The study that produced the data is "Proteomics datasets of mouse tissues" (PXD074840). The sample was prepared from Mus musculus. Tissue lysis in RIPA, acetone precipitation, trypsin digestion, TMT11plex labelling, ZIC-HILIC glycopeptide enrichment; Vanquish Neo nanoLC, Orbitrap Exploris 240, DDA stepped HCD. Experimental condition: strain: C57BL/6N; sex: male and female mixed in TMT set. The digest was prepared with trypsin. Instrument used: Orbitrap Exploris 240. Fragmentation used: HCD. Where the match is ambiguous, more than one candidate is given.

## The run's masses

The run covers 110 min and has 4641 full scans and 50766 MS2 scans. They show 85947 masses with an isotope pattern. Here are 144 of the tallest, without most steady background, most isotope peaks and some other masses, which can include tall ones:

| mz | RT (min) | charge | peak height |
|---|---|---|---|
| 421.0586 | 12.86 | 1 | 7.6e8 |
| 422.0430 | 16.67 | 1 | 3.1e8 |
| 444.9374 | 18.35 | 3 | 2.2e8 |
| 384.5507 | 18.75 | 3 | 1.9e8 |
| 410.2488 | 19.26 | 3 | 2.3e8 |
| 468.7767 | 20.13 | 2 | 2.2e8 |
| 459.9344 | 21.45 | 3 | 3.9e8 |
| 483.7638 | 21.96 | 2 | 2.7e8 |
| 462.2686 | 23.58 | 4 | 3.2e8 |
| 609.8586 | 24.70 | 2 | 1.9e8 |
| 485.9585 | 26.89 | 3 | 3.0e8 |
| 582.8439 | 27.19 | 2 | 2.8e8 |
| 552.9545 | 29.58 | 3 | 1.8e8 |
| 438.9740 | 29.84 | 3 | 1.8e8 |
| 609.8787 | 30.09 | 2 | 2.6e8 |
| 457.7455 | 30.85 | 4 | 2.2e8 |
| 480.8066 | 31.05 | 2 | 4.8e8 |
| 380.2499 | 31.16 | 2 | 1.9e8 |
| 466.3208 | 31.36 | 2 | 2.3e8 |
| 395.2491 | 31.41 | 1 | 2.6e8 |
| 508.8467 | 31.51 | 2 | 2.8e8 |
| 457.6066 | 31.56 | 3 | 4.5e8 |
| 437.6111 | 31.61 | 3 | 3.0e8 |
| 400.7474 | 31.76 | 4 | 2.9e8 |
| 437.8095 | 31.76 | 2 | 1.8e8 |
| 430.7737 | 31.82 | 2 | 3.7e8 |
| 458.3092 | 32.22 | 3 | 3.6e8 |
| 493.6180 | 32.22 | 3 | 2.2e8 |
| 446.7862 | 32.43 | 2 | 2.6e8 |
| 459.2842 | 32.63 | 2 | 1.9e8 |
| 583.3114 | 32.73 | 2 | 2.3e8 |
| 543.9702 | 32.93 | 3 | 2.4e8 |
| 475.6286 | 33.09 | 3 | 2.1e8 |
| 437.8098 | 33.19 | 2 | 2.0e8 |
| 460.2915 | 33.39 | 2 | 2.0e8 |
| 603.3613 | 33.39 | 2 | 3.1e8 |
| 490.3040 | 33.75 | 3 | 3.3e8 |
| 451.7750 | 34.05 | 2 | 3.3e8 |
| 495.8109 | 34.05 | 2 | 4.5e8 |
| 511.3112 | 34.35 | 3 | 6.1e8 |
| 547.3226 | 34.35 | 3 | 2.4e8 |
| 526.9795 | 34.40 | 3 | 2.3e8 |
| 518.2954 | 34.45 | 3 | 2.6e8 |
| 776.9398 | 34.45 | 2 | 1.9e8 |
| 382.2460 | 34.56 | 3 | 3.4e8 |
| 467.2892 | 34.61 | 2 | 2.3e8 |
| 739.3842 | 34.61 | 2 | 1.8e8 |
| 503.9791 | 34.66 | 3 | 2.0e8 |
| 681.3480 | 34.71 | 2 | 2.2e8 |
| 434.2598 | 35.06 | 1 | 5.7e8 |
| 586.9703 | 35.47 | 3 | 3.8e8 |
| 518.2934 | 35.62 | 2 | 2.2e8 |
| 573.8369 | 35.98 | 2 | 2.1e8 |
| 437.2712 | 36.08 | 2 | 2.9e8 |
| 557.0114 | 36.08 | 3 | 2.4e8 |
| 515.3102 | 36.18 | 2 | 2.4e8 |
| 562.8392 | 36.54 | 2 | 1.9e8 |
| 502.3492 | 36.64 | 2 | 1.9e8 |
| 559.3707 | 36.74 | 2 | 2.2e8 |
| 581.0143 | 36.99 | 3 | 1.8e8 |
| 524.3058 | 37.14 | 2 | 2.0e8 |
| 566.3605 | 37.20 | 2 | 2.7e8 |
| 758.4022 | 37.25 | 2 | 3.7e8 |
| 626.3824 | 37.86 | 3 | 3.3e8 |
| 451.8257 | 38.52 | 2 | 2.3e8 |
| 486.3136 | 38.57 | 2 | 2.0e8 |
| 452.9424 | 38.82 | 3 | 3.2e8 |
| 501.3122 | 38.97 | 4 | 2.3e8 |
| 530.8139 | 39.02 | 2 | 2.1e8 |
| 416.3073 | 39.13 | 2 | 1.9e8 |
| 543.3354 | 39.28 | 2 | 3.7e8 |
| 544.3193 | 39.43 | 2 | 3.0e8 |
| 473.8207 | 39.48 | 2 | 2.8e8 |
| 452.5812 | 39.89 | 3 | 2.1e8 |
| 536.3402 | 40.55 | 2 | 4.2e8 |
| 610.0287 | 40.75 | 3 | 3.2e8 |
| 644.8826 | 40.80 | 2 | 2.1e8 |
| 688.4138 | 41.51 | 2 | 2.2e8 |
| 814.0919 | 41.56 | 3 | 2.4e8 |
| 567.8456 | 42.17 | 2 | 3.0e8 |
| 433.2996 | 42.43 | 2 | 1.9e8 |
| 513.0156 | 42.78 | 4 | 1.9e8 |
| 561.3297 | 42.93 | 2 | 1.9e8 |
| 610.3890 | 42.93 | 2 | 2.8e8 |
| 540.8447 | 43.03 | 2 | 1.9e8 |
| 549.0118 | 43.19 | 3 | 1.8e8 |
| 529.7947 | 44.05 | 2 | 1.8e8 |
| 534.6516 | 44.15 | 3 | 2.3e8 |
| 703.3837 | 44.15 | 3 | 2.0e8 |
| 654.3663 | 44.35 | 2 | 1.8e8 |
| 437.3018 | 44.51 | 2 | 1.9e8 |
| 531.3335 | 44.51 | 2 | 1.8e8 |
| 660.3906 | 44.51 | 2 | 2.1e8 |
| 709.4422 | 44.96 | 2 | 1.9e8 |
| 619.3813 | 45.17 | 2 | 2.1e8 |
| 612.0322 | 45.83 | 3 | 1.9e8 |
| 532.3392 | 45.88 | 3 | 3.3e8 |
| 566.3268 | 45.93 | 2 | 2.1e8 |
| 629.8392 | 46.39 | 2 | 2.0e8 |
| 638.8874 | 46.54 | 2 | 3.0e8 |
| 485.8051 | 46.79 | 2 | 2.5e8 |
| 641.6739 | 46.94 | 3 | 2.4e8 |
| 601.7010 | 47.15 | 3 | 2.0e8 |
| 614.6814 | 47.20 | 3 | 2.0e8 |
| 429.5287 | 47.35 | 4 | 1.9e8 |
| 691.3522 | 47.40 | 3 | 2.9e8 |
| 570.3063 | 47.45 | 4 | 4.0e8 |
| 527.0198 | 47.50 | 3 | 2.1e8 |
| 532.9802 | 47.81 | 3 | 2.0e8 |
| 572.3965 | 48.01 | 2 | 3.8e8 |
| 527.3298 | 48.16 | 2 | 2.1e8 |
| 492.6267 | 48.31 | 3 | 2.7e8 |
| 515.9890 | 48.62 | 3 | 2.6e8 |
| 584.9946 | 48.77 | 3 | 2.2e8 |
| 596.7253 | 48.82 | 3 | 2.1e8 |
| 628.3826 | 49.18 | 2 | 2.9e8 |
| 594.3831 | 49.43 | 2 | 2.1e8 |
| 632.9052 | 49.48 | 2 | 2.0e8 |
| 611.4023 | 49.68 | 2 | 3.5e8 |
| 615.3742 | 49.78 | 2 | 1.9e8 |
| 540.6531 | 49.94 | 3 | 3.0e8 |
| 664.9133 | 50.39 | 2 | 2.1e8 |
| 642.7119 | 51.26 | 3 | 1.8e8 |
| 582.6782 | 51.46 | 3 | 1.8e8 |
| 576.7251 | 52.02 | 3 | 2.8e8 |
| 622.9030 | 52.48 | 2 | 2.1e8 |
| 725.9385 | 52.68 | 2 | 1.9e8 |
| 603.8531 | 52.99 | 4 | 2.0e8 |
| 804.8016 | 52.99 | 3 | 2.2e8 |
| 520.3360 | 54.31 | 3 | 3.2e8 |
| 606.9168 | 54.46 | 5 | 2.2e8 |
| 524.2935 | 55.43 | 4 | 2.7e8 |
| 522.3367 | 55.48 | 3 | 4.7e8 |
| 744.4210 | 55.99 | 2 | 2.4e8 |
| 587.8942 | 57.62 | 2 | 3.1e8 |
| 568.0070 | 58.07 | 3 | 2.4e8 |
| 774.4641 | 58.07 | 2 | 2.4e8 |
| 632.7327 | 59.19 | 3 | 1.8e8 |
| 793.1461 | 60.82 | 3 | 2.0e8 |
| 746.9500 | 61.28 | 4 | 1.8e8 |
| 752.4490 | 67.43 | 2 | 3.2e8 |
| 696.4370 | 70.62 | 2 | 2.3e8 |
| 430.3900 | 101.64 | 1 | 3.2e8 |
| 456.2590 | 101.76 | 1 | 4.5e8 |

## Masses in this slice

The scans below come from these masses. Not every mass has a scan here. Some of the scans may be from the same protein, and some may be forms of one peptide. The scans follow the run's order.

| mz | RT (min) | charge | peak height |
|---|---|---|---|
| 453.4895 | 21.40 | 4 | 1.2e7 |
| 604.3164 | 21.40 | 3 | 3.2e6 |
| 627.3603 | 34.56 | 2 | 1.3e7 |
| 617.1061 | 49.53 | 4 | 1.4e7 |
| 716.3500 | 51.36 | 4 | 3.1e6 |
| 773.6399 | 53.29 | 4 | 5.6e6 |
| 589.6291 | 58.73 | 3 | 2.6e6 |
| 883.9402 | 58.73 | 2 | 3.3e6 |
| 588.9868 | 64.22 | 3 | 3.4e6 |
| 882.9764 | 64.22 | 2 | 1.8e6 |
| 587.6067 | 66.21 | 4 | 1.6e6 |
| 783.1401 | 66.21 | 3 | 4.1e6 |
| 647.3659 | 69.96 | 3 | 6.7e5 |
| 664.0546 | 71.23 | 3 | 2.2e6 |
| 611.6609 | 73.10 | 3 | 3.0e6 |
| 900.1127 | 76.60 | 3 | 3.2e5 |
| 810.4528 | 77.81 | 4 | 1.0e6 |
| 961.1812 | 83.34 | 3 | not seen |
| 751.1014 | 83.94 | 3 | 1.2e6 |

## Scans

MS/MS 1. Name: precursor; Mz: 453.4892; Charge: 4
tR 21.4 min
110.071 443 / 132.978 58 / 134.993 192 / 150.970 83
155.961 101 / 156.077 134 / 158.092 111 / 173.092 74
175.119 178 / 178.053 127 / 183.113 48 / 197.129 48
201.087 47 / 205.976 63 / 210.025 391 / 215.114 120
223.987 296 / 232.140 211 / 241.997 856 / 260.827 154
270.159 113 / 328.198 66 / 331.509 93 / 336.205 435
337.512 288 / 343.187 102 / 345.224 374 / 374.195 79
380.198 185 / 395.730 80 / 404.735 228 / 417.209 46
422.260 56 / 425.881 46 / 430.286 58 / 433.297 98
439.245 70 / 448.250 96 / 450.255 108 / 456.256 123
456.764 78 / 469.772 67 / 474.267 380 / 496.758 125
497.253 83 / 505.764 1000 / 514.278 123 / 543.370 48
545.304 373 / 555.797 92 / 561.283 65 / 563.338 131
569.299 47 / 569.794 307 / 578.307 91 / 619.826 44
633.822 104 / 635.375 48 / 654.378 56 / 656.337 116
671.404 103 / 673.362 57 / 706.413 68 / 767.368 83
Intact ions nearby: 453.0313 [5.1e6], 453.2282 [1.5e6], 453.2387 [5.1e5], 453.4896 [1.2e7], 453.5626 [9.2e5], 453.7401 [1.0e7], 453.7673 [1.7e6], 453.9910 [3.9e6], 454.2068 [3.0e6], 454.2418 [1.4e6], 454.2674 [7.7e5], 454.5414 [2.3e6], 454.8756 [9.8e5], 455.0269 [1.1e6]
Fragment matches:
imm. H 110.071
y1-17 158.092
int(AE-28) 173.092
y1 175.119
int(AE) 201.087
y2-17 215.114
y2 232.140
b5^3 270.159
y3-17 328.198
b4^2 336.205
b7^3 337.512
y3 345.224
b8^3 380.198
b5-18^2 395.730
b5^2 404.735
b6-18^2 439.245
b6^2 448.250
y4-18 456.256
y4 474.267
b7-18^2 496.758
b7-17^2 497.253
b7^2 505.764
y5 545.304
b8-17^2 561.283
b8^2 569.794
b9^2 633.822
b4-17 654.378
y6-17 656.337
b4 671.404
y6 673.362
Top candidate: (+229.16)-LRGDHSDQQAELGR (0.99)
From: Peroxisomal acyl-coenzyme A oxidase 3 (Acox3, Q9EPL9)

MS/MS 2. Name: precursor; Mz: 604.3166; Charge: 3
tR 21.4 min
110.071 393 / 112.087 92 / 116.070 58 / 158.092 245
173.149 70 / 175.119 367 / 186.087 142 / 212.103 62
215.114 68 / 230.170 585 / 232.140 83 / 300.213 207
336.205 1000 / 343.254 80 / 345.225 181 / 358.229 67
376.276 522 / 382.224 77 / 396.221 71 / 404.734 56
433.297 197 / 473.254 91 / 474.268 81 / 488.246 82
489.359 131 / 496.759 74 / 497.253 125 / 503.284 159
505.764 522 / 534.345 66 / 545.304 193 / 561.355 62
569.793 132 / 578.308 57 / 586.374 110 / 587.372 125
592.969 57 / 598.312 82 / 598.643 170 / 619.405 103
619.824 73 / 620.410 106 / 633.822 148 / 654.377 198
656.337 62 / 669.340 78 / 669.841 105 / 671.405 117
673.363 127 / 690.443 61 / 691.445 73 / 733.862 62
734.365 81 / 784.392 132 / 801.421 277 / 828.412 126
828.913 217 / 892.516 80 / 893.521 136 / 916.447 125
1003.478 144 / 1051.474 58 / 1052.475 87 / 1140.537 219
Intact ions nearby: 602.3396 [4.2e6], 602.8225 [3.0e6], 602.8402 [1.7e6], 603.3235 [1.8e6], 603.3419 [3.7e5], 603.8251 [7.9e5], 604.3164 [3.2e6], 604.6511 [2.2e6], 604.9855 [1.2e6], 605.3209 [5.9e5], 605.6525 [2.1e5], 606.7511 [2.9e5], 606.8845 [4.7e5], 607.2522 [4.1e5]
Same neutral mass as scan 1, at another charge and at about the same time. The peaks in common include that scan's b8^2, b9^2, y1, y2, y3, y4, y5 and y6.
Fragment matches:
imm. H 110.071
imm. R-17 112.087
y1-17 158.092
y1 175.119
y2-17 215.114
cleaved tag 230.170
y2 232.140
b4^2 336.205
b1 343.254
y3 345.225
b5-17^2 396.221
b5^2 404.734
y4 474.268
b7-18^2 496.759
b7-17^2 497.253
b7^2 505.764
y5 545.304
b8^2 569.793
prec-18^3 598.312
prec-17^3 598.643
b9^2 633.822
b4-17 654.377
y6-17 656.337
b10^2 669.340
b10^2 isotope 669.841
b4 671.405
y6 673.363
b11^2 733.862
b11^2 isotope 734.365
y7-17 784.392
y7 801.421
y8 916.447
y9 1003.478
y10 1140.537
Top candidate: (+229.16)-LRGDHSDQQAELGR (0.99)
From: Peroxisomal acyl-coenzyme A oxidase 3 (Acox3, Q9EPL9)

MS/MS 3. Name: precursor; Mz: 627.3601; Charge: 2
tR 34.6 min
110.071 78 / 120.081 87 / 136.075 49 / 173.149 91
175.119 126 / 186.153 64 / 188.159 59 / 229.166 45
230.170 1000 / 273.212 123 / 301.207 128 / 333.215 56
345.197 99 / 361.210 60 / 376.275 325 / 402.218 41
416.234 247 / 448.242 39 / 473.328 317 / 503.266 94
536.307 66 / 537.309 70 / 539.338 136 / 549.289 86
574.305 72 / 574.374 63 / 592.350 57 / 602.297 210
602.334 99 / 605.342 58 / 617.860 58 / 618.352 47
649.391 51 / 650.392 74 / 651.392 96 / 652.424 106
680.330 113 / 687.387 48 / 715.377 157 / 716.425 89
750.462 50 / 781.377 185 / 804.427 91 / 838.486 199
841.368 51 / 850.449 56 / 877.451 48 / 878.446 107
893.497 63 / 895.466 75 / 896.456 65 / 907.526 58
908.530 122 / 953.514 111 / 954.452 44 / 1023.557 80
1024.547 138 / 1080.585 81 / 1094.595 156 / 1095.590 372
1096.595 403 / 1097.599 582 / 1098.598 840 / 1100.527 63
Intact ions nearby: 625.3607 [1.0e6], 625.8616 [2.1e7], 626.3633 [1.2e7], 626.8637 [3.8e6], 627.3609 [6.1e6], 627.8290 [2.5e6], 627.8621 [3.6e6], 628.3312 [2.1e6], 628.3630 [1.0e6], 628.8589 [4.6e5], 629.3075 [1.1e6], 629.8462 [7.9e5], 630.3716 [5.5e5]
Fragment matches:
imm. Y 136.075
cleaved tag 230.170
a1 273.212
b1 301.207
y1 376.275
b2 416.234
y2 539.338
a4 574.305
b4 602.297
prec-18^2 618.352
y3 652.424
a5 687.387
b5 715.377
y5 838.486
a6 850.449
b6 878.446
y6 953.514
Top candidate: (+229.16)-ADGELYK(+229.16) (0.98)
From: Peroxisomal acyl-coenzyme A oxidase 3 (Acox3, Q9EPL9)

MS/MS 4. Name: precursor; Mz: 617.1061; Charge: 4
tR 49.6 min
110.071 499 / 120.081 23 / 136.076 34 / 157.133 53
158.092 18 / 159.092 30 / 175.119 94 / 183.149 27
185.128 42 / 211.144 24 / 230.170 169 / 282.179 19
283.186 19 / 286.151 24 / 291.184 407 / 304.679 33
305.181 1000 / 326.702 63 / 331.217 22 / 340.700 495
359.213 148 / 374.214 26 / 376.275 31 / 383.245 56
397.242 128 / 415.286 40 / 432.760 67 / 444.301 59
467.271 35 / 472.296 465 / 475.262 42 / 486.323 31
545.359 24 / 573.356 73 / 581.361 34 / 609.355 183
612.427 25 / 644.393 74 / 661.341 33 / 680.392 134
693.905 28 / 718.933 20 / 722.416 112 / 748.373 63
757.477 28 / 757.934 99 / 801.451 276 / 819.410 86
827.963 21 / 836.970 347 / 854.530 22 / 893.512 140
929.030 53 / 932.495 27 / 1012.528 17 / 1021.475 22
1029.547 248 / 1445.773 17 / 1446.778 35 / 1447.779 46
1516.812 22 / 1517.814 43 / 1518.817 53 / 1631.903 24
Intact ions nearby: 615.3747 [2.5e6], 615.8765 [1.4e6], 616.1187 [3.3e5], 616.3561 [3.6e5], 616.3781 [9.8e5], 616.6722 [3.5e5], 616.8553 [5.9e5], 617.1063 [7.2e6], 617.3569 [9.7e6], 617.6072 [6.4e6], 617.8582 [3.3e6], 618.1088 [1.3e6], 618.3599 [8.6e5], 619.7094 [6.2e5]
Fragment matches:
imm. H 110.071
int(AL-28) 157.133
y1-17 158.092
imm. W 159.092
y1 175.119
int(PL-28) 183.149
int(AL) 185.128
int(PL) 211.144
cleaved tag 230.170
int(PLA) 282.179
y2-17 286.151
b3^2 305.181
a1 331.217
b4^2 340.700
b1 359.213
y3 374.214
b5^2 397.242
int(GK(+229.16)) 415.286
b6^2 432.760
a2 444.301
b7-18^2 467.271
b2 472.296
y4 475.262
int(AGK(+229.16)) 486.323
b13^3 573.356
a3 581.361
b3 609.355
y5 661.341
b4 680.392
y10^2 693.905
b10^2 718.933
y11^2 722.416
y6 748.373
y12^2 757.934
y13^2 801.451
y7 819.410
y14-18^2 827.963
y14^2 836.970
y15^2 893.512
y16^2 929.030
y8 932.495
y9-17 1012.528
y9 1029.547
Top candidate: (+229.16)-EIHALASAGK(+229.16)PLASWTAQR (0.99)
From: Peroxisomal acyl-coenzyme A oxidase 3 (Acox3, Q9EPL9)

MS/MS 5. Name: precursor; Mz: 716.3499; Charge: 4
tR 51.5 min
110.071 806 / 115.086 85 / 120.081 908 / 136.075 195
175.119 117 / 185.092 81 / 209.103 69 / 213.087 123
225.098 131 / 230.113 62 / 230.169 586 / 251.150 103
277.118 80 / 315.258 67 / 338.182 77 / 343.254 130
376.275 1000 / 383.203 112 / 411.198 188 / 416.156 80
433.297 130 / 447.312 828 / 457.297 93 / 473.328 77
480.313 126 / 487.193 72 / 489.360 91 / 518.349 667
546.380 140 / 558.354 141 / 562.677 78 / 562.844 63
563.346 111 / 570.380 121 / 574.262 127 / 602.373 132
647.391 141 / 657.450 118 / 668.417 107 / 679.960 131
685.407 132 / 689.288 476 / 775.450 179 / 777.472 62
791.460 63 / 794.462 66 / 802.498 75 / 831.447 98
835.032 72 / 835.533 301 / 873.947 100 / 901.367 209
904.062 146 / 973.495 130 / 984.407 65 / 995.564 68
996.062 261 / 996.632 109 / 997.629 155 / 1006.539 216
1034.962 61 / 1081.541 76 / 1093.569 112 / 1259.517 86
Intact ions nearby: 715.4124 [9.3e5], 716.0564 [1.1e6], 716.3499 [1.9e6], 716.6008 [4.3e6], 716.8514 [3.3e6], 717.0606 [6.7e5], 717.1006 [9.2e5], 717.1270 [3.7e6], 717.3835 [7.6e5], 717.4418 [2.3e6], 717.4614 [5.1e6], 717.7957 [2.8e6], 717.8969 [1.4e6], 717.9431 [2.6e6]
Fragment matches:
imm. H 110.071
imm. F 120.081
imm. Y 136.075
b2-18 185.092
int(AH) 209.103
int(DP) 213.087
int(HS) 225.098
int(TQ) 230.113
cleaved tag 230.169
int(LH) 251.150
int(EF) 277.118
int(LHS) 338.182
y1 376.275
a4 383.203
b4 411.198
int(HYD) 416.156
y2 447.312
int(AHYD) 487.193
y3 518.349
b5 574.262
y4 647.391
b6 689.288
y5 794.462
b8 901.367
b9-18 984.407
y7 1006.539
b18^2 1034.962
y8 1093.569
b11 1259.517
Top candidate: TTAHYDPDTQEFILHSPDFEAAK(+229.16) (0.99)
From: Peroxisomal acyl-coenzyme A oxidase 3 (Acox3, Q9EPL9)

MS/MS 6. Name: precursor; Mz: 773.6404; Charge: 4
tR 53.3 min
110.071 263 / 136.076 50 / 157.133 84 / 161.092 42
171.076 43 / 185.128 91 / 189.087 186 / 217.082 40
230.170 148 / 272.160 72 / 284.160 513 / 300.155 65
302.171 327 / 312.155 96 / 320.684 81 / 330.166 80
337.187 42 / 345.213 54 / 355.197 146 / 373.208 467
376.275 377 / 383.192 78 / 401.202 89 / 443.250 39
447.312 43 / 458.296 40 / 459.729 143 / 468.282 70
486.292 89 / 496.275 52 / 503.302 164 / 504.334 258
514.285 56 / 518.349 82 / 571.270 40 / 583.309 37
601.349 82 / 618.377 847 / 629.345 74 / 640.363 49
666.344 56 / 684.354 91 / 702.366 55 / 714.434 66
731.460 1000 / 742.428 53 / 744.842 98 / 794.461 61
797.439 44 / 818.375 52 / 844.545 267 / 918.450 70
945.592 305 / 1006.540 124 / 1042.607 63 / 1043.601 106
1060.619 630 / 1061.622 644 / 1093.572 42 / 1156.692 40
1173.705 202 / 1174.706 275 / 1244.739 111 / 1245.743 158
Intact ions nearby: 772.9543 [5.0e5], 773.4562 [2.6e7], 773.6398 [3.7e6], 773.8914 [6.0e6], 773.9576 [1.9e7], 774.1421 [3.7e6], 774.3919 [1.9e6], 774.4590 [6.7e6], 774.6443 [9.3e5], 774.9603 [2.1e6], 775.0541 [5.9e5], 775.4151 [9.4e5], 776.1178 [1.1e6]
Relative to scan 5, this peptide measures about 229.16 Da heavier. Shared peaks include scan 5's y1, y2, y3, y5, y7 and y8. Moved by the same mass: scan 5's b4 to 640.363, b6 to 918.450.
Fragment matches:
imm. H 110.071
imm. Y 136.076
cleaved tag 230.170
b4^2 320.684
y1 376.275
y2 447.312
b6^2 459.729
b3 503.302
y3 518.349
b4 640.363
b11^2 744.842
y5 794.461
b12^2 818.375
b6 918.450
y7 1006.540
y8 1093.572
Top candidate: (+229.16)-TTAHYDPDTQEFILHSPDFEAAK(+229.16) (0.99)
From: Peroxisomal acyl-coenzyme A oxidase 3 (Acox3, Q9EPL9)

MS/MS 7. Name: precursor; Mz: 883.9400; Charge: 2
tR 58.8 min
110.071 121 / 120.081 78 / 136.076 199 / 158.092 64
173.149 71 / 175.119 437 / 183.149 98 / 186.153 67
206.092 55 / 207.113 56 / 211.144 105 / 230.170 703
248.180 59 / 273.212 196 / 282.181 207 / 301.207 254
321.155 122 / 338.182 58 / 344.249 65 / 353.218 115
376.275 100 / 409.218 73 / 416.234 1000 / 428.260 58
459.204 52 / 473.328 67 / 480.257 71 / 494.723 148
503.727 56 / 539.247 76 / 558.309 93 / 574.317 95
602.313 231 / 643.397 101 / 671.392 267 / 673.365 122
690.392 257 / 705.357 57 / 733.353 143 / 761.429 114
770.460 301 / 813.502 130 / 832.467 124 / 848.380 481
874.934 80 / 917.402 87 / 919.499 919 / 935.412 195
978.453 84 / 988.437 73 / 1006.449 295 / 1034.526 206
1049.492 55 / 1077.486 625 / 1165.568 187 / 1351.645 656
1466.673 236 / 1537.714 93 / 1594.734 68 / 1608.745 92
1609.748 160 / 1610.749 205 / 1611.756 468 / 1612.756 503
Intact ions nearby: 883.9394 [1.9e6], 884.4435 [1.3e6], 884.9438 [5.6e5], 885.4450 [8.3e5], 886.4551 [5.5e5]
Fragment matches:
imm. Y 136.076
y1-17 158.092
y1 175.119
int(PL-28) 183.149
int(PL) 211.144
cleaved tag 230.170
a1 273.212
int(APL) 282.181
b1 301.207
y2-17 321.155
y2 338.182
int(AAPL) 353.218
y3 409.218
b2 416.234
y4 480.257
a3 574.317
b3 602.313
y6-17 673.365
y6 690.392
a4 705.357
b4 733.353
y7 761.429
y8 832.467
b5 848.380
prec-18^2 874.934
b6-18 917.402
y9 919.499
b6 935.412
a7 978.453
b7-18 988.437
b7 1006.449
y10 1034.526
a8 1049.492
b8 1077.486
y11 1165.568
y12 1351.645
y13 1466.673
Top candidate: (+229.16)-ADWMDSAAPLAAYR (0.99)
From: Peroxisomal acyl-coenzyme A oxidase 3 (Acox3, Q9EPL9)

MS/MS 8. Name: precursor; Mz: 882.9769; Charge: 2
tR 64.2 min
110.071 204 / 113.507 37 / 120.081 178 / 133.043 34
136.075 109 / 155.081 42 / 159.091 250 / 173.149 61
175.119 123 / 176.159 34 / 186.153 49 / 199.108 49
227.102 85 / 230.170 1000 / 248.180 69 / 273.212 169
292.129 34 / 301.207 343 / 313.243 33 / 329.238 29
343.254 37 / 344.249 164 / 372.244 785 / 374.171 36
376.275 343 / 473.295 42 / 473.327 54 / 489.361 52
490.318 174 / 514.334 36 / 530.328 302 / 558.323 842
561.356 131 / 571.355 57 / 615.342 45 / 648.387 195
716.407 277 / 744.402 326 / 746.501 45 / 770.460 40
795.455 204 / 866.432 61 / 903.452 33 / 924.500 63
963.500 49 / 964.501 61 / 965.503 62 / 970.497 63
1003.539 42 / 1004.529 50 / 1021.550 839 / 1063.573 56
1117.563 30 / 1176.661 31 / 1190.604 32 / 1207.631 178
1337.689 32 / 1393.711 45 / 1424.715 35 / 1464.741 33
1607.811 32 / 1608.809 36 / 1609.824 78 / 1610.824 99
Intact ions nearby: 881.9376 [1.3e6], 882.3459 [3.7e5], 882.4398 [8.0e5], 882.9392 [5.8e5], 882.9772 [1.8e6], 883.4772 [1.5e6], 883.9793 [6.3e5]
Fragment matches:
imm. F 120.081
imm. W 159.091
int(PE-28) 199.108
int(PE) 227.102
cleaved tag 230.170
a1 273.212
b1 301.207
a2 344.249
b2 372.244
int(PEF) 374.171
y1 376.275
y2-17 473.295
y2 490.318
a3 530.328
b3 558.323
y3 561.356
y4 648.387
a4 716.407
b4 744.402
y5 795.455
y6 924.500
b6 970.497
y7-18 1003.539
y7-17 1004.529
y7 1021.550
b7 1117.563
y8-17 1190.604
y8 1207.631
y9 1393.711
y10 1464.741
Top candidate: (+229.16)-AAWWPEFSANK(+229.16) (0.99)
From: Peroxisomal acyl-coenzyme A oxidase 3 (Acox3, Q9EPL9)

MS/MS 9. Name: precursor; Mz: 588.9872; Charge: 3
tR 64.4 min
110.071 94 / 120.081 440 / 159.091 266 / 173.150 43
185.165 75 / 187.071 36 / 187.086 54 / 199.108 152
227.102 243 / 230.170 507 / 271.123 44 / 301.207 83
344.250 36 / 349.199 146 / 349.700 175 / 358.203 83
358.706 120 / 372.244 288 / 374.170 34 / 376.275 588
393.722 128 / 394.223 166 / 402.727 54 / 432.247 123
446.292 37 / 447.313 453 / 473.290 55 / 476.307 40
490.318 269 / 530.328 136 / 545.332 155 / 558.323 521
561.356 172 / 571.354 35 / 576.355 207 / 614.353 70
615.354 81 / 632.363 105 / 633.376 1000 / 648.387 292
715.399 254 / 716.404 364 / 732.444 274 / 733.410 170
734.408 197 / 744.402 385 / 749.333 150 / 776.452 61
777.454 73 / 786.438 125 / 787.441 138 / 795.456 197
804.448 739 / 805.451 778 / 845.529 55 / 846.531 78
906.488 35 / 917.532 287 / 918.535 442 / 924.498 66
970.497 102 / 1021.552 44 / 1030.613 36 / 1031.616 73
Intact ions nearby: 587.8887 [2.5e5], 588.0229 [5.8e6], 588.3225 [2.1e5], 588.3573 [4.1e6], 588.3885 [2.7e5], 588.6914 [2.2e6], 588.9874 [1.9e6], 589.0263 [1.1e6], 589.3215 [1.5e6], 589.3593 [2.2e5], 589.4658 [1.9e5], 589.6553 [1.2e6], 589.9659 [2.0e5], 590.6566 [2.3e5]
The same neutral mass as scan 8, at another charge and at about the same time. Recurring here: scan 8's b6, y1, y2, y3, y4, y5, y6 and y7.
Fragment matches:
imm. F 120.081
imm. W 159.091
cleaved tag 230.170
b1 301.207
a2 344.250
b2 372.244
int(PEF) 374.170
y1 376.275
y2-17 473.290
y2 490.318
a3 530.328
b3 558.323
y3 561.356
y4 648.387
a4 716.404
b4 744.402
y5 795.456
y6-18 906.488
y6 924.498
b6 970.497
y7 1021.552
Top candidate: (+229.16)-AAWWPEFSANK(+229.16) (0.99)
From: Peroxisomal acyl-coenzyme A oxidase 3 (Acox3, Q9EPL9)

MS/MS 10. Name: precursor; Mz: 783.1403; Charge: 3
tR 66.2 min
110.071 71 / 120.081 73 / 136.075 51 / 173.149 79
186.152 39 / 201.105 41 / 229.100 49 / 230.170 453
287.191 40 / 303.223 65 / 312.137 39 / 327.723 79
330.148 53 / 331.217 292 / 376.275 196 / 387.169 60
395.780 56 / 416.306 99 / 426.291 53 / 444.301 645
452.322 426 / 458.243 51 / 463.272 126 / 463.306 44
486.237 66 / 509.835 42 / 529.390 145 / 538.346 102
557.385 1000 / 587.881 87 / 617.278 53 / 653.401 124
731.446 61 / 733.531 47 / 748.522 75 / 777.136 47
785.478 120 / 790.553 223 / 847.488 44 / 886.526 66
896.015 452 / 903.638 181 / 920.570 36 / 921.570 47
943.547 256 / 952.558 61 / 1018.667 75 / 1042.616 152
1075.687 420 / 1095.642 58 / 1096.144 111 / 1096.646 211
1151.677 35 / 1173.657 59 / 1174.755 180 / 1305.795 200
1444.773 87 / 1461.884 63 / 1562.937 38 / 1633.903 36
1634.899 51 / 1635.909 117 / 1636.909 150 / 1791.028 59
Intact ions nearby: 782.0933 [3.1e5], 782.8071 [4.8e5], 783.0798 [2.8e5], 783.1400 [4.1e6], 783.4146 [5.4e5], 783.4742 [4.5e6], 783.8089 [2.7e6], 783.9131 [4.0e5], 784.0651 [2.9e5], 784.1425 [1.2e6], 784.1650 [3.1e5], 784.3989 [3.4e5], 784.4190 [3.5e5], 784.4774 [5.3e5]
Fragment matches:
int(PM-28) 201.105
int(PM) 229.100
cleaved tag 230.170
a1 303.223
int(PMT-18) 312.137
int(PMT) 330.148
b1 331.217
y1 376.275
int(PMTG) 387.169
y3^2 395.780
a2 416.306
b2-18 426.291
b2 444.301
y4^2 452.322
int(PMTGV) 486.237
y5^2 509.835
a3 529.390
y6^2 538.346
b3 557.385
y7^2 587.881
int(PMTGVM) 617.278
y8^2 653.401
y10^2 731.446
y2 733.531
prec-18^3 777.136
b5 785.478
y3 790.553
y12^2 847.488
b6 886.526
y13^2 896.015
y4 903.638
b7 943.547
y14^2 952.558
y5 1018.667
b8 1042.616
y6 1075.687
b9 1173.657
y7 1174.755
y8 1305.795
b12 1444.773
y10 1461.884
y11 1562.937
y13 1791.028
Top candidate: (+229.16)-TLLPMTGVMVGDIGK(+229.16)K(+229.16) (0.99)
From: Peroxisomal acyl-coenzyme A oxidase 3 (Acox3, Q9EPL9)

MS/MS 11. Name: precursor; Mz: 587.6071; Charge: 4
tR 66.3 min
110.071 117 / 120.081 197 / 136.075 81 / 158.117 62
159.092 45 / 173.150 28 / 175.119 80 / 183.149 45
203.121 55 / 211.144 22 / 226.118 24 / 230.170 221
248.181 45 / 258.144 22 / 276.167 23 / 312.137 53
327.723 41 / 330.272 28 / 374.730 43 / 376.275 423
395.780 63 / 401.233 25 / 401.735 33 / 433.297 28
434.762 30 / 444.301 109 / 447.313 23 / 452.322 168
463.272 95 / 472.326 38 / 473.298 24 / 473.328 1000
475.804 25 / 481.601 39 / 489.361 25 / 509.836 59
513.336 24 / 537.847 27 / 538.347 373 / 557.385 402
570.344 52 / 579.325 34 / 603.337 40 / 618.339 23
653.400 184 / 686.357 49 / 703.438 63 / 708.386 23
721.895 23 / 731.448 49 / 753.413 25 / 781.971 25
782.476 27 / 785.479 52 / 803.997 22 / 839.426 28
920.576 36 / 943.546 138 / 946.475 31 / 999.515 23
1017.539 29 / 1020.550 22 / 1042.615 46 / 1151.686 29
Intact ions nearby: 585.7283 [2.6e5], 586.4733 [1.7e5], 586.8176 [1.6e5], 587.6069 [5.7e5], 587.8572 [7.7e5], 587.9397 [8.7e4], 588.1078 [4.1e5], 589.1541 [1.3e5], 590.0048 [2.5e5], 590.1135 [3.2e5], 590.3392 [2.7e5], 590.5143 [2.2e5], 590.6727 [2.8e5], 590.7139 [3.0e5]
The same neutral mass as scan 10, in a different charge state and at about the same time. Shared peaks include that scan's b8, y1, y3^2, y4^2, y5^2, y6^2, y8^2 and y10^2.
Fragment matches:
cleaved tag 230.170
int(TGV) 258.144
y1 376.275
y3^2 395.780
b2 444.301
y4^2 452.322
y5^2 509.836
y6^2 538.347
b3 557.385
y8^2 653.400
y10^2 731.448
y11^2 781.971
y11^2 isotope 782.476
b5 785.479
b7 943.546
b8 1042.615
Top candidate: (+229.16)-TLLPMTGVMVGDIGK(+229.16)K(+229.16) (0.99)
From: Peroxisomal acyl-coenzyme A oxidase 3 (Acox3, Q9EPL9)

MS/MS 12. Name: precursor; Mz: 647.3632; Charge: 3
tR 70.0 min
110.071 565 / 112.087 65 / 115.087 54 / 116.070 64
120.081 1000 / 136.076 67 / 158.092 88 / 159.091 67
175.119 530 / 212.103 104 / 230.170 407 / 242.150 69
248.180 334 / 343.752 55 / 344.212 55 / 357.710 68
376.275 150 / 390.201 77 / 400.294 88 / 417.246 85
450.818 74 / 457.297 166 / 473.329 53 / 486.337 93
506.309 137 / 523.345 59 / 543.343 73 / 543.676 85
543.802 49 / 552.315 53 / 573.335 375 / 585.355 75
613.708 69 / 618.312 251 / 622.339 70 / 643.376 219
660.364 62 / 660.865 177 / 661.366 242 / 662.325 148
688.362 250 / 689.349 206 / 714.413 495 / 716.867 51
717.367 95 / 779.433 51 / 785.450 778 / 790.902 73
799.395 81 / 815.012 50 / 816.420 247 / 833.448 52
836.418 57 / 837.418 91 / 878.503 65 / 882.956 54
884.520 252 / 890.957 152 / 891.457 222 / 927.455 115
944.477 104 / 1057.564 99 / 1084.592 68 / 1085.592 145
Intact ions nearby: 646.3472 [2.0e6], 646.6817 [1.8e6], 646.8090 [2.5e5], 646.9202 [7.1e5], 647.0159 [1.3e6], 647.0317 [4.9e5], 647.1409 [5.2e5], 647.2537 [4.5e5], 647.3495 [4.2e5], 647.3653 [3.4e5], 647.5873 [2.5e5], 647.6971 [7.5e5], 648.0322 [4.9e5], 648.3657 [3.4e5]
Fragment matches:
imm. R-17 112.087
y1-17 158.092
imm. W 159.091
y1 175.119
cleaved tag 230.170
int(AAV) 242.150
b1 344.212
y3 417.246
b2 457.297
y5 573.335
b3 643.376
b4 714.413
b5 785.450
b6 884.520
Top candidate: (+229.16)-NLWAAVLQQNGVLER (0.90)
From: Peroxisomal acyl-coenzyme A oxidase 3 (Acox3, Q9EPL9)

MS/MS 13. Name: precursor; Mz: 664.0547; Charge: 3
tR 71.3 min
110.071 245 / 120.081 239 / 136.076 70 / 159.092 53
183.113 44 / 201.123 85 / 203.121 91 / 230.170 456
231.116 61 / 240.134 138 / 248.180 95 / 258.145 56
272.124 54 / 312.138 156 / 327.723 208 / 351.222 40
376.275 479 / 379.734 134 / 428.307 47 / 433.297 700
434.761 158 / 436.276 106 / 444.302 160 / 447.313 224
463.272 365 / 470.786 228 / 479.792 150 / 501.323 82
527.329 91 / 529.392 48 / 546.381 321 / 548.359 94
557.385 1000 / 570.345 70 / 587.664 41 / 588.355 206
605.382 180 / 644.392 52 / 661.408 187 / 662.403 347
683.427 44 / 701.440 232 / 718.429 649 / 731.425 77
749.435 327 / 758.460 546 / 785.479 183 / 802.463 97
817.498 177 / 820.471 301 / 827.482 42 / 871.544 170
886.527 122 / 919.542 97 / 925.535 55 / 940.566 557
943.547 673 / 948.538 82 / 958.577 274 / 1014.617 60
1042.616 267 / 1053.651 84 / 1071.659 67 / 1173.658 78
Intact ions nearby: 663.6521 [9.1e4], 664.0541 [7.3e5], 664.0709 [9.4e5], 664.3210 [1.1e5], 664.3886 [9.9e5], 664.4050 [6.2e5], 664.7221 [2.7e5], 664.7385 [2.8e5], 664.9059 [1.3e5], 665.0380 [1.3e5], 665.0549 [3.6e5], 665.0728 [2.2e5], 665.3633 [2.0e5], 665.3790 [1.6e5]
Against scan 10, the neutral mass is about 357.26 Da lighter. Shared peaks include that scan's b2, b3, b5, b6, b7, b8, b9 and y1. Moved by the same mass: that scan's y3 to 433.297 (y2 here), y4 to 546.381 (y3 here), y5 to 661.408 (y4 here), y6 to 718.429 (y5 here), y7 to 817.498 (y6 here).
Fragment matches:
int(VM-28) 203.121
cleaved tag 230.170
int(VM) 231.116
int(TGV-18) 240.134
int(TGV) 258.145
int(VGD) 272.124
y1 376.275
y2 433.297
b2 444.302
a3 529.392
y3 546.381
b3 557.385
y4 661.408
y5 718.429
b5 785.479
y6 817.498
b6 886.527
b7-18 925.535
b7 943.547
y7 948.538
a8 1014.617
b8 1042.616
b9 1173.658
Top candidate: (+229.16)-TLLPMTGVMVGDIGK(+229.16) (0.99)
From: Peroxisomal acyl-coenzyme A oxidase 3 (Acox3, Q9EPL9)
Likely co-fragmented peptide: (+229.16)-SLASLGLSLVASGGTAK(+229.16), charge 3, m/z 664.07; its peaks: y2 447.313, b3 501.323, y3 548.359, b4 588.355, y4 605.382, y5 662.403, b5 701.440, y6 749.435, b6 758.460, y7 820.471, b7 871.544, y8 919.542, b8 958.577, b9 1071.659

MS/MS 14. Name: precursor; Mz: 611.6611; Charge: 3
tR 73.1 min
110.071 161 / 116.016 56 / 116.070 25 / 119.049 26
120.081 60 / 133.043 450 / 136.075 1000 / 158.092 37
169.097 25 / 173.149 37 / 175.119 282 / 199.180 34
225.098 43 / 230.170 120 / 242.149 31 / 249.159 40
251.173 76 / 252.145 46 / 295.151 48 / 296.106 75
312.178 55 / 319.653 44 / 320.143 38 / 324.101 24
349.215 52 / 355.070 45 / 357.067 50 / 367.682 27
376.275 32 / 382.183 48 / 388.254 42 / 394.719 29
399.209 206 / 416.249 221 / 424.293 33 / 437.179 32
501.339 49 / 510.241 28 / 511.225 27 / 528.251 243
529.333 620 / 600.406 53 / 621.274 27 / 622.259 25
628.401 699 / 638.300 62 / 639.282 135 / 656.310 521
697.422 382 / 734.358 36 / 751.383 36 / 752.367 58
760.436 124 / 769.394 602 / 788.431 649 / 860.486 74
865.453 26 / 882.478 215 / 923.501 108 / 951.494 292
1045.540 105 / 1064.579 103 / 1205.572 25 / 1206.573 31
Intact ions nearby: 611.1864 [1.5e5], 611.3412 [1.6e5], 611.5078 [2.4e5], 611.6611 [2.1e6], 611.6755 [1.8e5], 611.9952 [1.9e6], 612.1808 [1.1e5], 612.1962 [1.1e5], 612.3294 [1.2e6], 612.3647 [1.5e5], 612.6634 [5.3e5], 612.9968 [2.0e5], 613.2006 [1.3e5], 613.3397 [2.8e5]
Fragment matches:
imm. H 110.071
imm. C(cam) 133.043
imm. Y 136.075
y1-17 158.092
y1 175.119
int(SH) 225.098
cleaved tag 230.170
int(LQ) 242.149
y2-17 295.151
int(C(+57.02)Y-28) 296.106
y2 312.178
y5-18^2 319.653
y5-17^2 320.143
int(C(+57.02)Y) 324.101
y3-17 382.183
a1 388.254
y3 399.209
b1 416.249
a2 501.339
y4-18 510.241
y4-17 511.225
y4 528.251
b2 529.333
a3 600.406
b3 628.401
y5-18 638.300
y5-17 639.282
y5 656.310
y6-18 751.383
y6-17 752.367
a4 760.436
y6 769.394
b4 788.431
y7-17 865.453
y7 882.478
a5 923.501
b5 951.494
y8 1045.540
b6 1064.579
y9 1205.572
y9 isotope 1206.573
Top candidate: (+229.16)-WLVC(+57.02)YLLQESHR (0.99)
From: Peroxisomal acyl-coenzyme A oxidase 3 (Acox3, Q9EPL9)

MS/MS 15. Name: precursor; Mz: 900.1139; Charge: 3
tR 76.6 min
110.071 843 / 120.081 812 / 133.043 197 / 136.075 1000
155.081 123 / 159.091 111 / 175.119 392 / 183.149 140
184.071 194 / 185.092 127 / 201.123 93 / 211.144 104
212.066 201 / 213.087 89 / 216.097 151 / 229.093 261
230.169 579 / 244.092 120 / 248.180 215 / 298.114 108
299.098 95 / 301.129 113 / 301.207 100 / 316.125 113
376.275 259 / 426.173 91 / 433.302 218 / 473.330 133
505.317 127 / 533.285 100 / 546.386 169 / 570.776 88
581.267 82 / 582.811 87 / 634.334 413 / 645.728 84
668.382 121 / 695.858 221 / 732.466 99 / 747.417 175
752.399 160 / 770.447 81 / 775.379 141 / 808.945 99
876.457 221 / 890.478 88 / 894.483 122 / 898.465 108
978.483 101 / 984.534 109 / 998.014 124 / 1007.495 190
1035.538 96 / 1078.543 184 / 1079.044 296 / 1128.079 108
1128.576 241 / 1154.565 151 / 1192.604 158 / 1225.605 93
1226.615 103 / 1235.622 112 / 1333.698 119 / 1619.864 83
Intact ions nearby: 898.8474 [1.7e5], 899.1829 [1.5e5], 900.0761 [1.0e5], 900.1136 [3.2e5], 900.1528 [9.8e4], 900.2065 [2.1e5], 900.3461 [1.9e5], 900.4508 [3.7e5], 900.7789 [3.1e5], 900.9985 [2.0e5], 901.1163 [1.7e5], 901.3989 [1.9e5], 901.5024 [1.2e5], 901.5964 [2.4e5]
Fragment matches:
imm. F 120.081
imm. C(cam) 133.043
imm. Y 136.075
y1 175.119
int(PL-28) 183.149
int(TV) 201.123
int(PL) 211.144
b2-17 212.066
int(SQ) 216.097
b2 229.093
b3-18 298.114
b3-17 299.098
b3 316.125
b4-18 426.173
y4 533.285
y5 634.334
y6 747.417
y7 876.457
y8 1007.495
y18^2 1078.543
y18^2 isotope 1079.044
y19^2 1128.079
y19^2 isotope 1128.576
y9 1154.565
y10 1225.605
y21-18^2 1226.615
y21^2 1235.622
y14 1619.864
Top candidate: NNSQVYGC(+57.02)RPLALAFMELTVMQR (0.99)
From: Peroxisomal acyl-coenzyme A oxidase 3 (Acox3, Q9EPL9)

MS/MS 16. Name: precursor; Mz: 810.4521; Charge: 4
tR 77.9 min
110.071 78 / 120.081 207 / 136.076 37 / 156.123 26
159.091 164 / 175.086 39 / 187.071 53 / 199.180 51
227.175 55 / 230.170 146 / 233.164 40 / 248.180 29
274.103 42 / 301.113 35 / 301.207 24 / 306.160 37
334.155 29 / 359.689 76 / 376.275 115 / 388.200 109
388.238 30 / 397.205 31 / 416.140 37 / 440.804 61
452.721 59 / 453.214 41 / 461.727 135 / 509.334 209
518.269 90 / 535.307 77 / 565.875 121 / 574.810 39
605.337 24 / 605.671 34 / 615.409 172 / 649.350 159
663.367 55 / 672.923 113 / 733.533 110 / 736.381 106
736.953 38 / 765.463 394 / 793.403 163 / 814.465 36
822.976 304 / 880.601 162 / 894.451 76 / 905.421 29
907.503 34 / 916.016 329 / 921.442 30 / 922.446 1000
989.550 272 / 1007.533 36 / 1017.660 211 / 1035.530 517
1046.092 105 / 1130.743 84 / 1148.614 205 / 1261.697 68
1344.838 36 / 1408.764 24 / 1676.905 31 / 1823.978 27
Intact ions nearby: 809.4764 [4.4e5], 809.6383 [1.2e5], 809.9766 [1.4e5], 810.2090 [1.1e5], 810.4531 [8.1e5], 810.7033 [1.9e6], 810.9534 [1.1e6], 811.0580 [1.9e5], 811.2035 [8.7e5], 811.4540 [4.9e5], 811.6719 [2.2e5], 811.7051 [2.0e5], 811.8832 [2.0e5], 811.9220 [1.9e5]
Fragment matches:
imm. H 110.071
imm. F 120.081
imm. W 159.091
int(GE) 187.071
int(LL-28) 199.180
int(LL) 227.175
cleaved tag 230.170
int(SGE) 274.103
int(DGQ) 301.113
b1 301.207
int(FW-28) 306.160
int(FW) 334.155
y1 376.275
b2 388.238
int(DGQD) 416.140
y3^2 440.804
y4^2 509.334
b3 535.307
y5^2 565.875
y6^2 615.409
b4 649.350
y7^2 672.923
y2 733.533
b5 736.381
y8^2 736.953
y9^2 765.463
b6 793.403
y10-17^2 814.465
y10^2 822.976
y3 880.601
a7 894.451
b7-17 905.421
y11-17^2 907.503
y11^2 916.016
b7 922.446
y12^2 989.550
a8 1007.533
y4 1017.660
b8 1035.530
y13^2 1046.092
y5 1130.743
b9 1148.614
b10 1261.697
y7 1344.838
b11 1408.764
Top candidate: (+229.16)-ASFNSGELLLFWDGQDVIHFK(+229.16)K(+229.16) (0.99)
From: Peroxisomal acyl-coenzyme A oxidase 3 (Acox3, Q9EPL9)

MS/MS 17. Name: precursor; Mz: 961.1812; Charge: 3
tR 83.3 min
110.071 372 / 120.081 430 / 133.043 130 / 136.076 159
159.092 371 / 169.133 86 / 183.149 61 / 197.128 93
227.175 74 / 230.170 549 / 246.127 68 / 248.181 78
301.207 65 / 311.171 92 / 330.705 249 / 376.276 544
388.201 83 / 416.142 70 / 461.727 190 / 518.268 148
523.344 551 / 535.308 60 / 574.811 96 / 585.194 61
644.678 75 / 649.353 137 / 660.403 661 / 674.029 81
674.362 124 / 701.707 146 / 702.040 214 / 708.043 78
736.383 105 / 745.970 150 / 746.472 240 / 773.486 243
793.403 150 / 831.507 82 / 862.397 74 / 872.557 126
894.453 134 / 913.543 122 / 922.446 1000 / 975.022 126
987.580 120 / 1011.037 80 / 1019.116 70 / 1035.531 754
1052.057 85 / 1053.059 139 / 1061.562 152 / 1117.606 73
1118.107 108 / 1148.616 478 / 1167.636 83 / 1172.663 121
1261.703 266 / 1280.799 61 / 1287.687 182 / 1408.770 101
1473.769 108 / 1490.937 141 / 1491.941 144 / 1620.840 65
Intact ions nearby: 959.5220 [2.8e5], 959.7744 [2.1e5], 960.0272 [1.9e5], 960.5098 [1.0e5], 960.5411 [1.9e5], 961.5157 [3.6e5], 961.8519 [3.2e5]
Relative to scan 16, this peptide measures about 357.26 Da lighter. The peaks in common include scan 16's b5, b6, b7, b8, b9, b10, b11 and y1. Shifted by that mass, divided by the ion's charge: scan 16's y3 to 523.344 (y2 here), y4 to 660.403 (y3 here), y4^2 to 330.705 (y3^2 here), y5 to 773.486 (y4 here), y7 to 987.580 (y6 here).
Fragment matches:
imm. H 110.071
imm. F 120.081
imm. W 159.092
int(LL) 227.175
cleaved tag 230.170
b1 301.207
y3^2 330.705
y1 376.276
int(DGQD) 416.142
y2 523.344
b3 535.308
b4 649.353
y3 660.403
b5 736.383
y4 773.486
b6 793.403
y5 872.557
a7 894.453
b7 922.446
y6 987.580
b8 1035.531
b9 1148.616
y8 1172.663
b10 1261.703
y9 1287.687
b11 1408.770
y10 1473.769
y11 1620.840
Top candidate: (+229.16)-ASFNSGELLLFWDGQDVIHFK(+229.16) (0.99)
From: Peroxisomal acyl-coenzyme A oxidase 3 (Acox3, Q9EPL9)

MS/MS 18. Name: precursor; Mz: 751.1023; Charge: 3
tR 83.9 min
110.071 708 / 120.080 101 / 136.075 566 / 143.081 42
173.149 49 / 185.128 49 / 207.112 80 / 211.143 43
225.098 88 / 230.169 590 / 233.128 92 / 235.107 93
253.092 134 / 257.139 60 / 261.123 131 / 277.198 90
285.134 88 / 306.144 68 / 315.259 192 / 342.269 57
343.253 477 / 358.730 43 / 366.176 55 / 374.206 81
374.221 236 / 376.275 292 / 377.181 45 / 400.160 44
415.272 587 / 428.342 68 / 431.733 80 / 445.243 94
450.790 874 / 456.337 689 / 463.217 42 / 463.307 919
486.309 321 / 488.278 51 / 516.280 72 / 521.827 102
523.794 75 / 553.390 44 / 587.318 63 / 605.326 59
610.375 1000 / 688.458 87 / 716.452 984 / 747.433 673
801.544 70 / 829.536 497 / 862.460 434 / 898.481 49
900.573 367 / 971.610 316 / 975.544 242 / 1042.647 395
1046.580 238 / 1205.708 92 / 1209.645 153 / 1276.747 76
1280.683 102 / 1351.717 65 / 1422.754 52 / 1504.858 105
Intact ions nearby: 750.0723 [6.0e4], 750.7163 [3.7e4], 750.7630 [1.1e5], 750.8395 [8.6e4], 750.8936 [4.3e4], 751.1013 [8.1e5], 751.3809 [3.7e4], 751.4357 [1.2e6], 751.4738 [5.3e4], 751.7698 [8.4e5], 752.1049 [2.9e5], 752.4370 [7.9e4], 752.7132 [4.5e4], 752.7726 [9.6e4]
Fragment matches:
imm. H 110.071
imm. F 120.080
imm. Y 136.075
int(AA) 143.081
int(LA) 185.128
int(AY-28) 207.112
int(LP) 211.143
int(DH-28) 225.098
cleaved tag 230.169
int(PY-28) 233.128
int(AY) 235.107
int(DH) 253.092
int(HF-28) 257.139
int(PY) 261.123
int(HF) 285.134
int(AAY) 306.144
a1 315.259
b1 343.253
int(LDH) 366.176
int(LPY) 374.206
y4^2 374.221
y1 376.275
int(AAAY) 377.181
int(DHF) 400.160
a2 428.342
y5^2 431.733
int(PYLA) 445.243
b2 456.337
int(YALD) 463.217
y2 463.307
y6^2 488.278
int(PYLAA) 516.280
y7^2 523.794
b3 553.390
int(PYLAAA) 587.318
y8^2 605.326
y3 610.375
a4 688.458
b4 716.452
y4 747.433
a5 801.544
b5 829.536
y5 862.460
y14^2 898.481
b6 900.573
b7 971.610
y6 975.544
b8 1042.647
y7 1046.580
b9 1205.708
y8 1209.645
b10 1276.747
y9 1280.683
y10 1351.717
y11 1422.754
b12 1504.858
Top candidate: (+229.16)-ILPYLAAAYALDHFSK(+229.16) (0.99)
From: Peroxisomal acyl-coenzyme A oxidase 3 (Acox3, Q9EPL9)

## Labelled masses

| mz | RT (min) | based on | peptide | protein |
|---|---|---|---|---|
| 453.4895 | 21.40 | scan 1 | (+229.16)-LRGDHSDQQAELGR | Acox3 |
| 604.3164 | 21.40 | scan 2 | (+229.16)-LRGDHSDQQAELGR | Acox3 |
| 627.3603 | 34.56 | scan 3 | (+229.16)-ADGELYK(+229.16) | Acox3 |
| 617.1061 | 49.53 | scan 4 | (+229.16)-EIHALASAGK(+229.16)PLASWTAQR | Acox3 |
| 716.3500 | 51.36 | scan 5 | TTAHYDPDTQEFILHSPDFEAAK(+229.16) | Acox3 |
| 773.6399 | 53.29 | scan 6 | (+229.16)-TTAHYDPDTQEFILHSPDFEAAK(+229.16) | Acox3 |
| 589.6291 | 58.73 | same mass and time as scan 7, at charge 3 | (+229.16)-ADWMDSAAPLAAYR | Acox3 |
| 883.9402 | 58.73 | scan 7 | (+229.16)-ADWMDSAAPLAAYR | Acox3 |
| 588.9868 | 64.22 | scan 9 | (+229.16)-AAWWPEFSANK(+229.16) | Acox3 |
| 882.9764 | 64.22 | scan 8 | (+229.16)-AAWWPEFSANK(+229.16) | Acox3 |
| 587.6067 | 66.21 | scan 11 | (+229.16)-TLLPMTGVMVGDIGK(+229.16)K(+229.16) | Acox3 |
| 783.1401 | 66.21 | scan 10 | (+229.16)-TLLPMTGVMVGDIGK(+229.16)K(+229.16) | Acox3 |
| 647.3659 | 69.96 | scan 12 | (+229.16)-NLWAAVLQQNGVLER | Acox3 |
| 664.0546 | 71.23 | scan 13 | (+229.16)-TLLPMTGVMVGDIGK(+229.16) | Acox3 |
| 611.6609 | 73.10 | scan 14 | (+229.16)-WLVC(+57.02)YLLQESHR | Acox3 |
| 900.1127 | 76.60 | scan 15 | NNSQVYGC(+57.02)RPLALAFMELTVMQR | Acox3 |
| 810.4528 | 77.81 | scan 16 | (+229.16)-ASFNSGELLLFWDGQDVIHFK(+229.16)K(+229.16) | Acox3 |
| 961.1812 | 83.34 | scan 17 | (+229.16)-ASFNSGELLLFWDGQDVIHFK(+229.16) | Acox3 |
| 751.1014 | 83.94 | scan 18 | (+229.16)-ILPYLAAAYALDHFSK(+229.16) | Acox3 |

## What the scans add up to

- Scans 1, 2, 3, 4, 5, 6, 7, 8, 9, 10, 11, 12, 13, 14, 15, 16, 17 and 18: 14 peptides of Peroxisomal acyl-coenzyme A oxidase 3 (Acox3, Q9EPL9). These scans cover residues 28-49, 172-194, 235-250, 356-371, 385-417, 506-531, 548-570 and 658-690 of its 700 residues.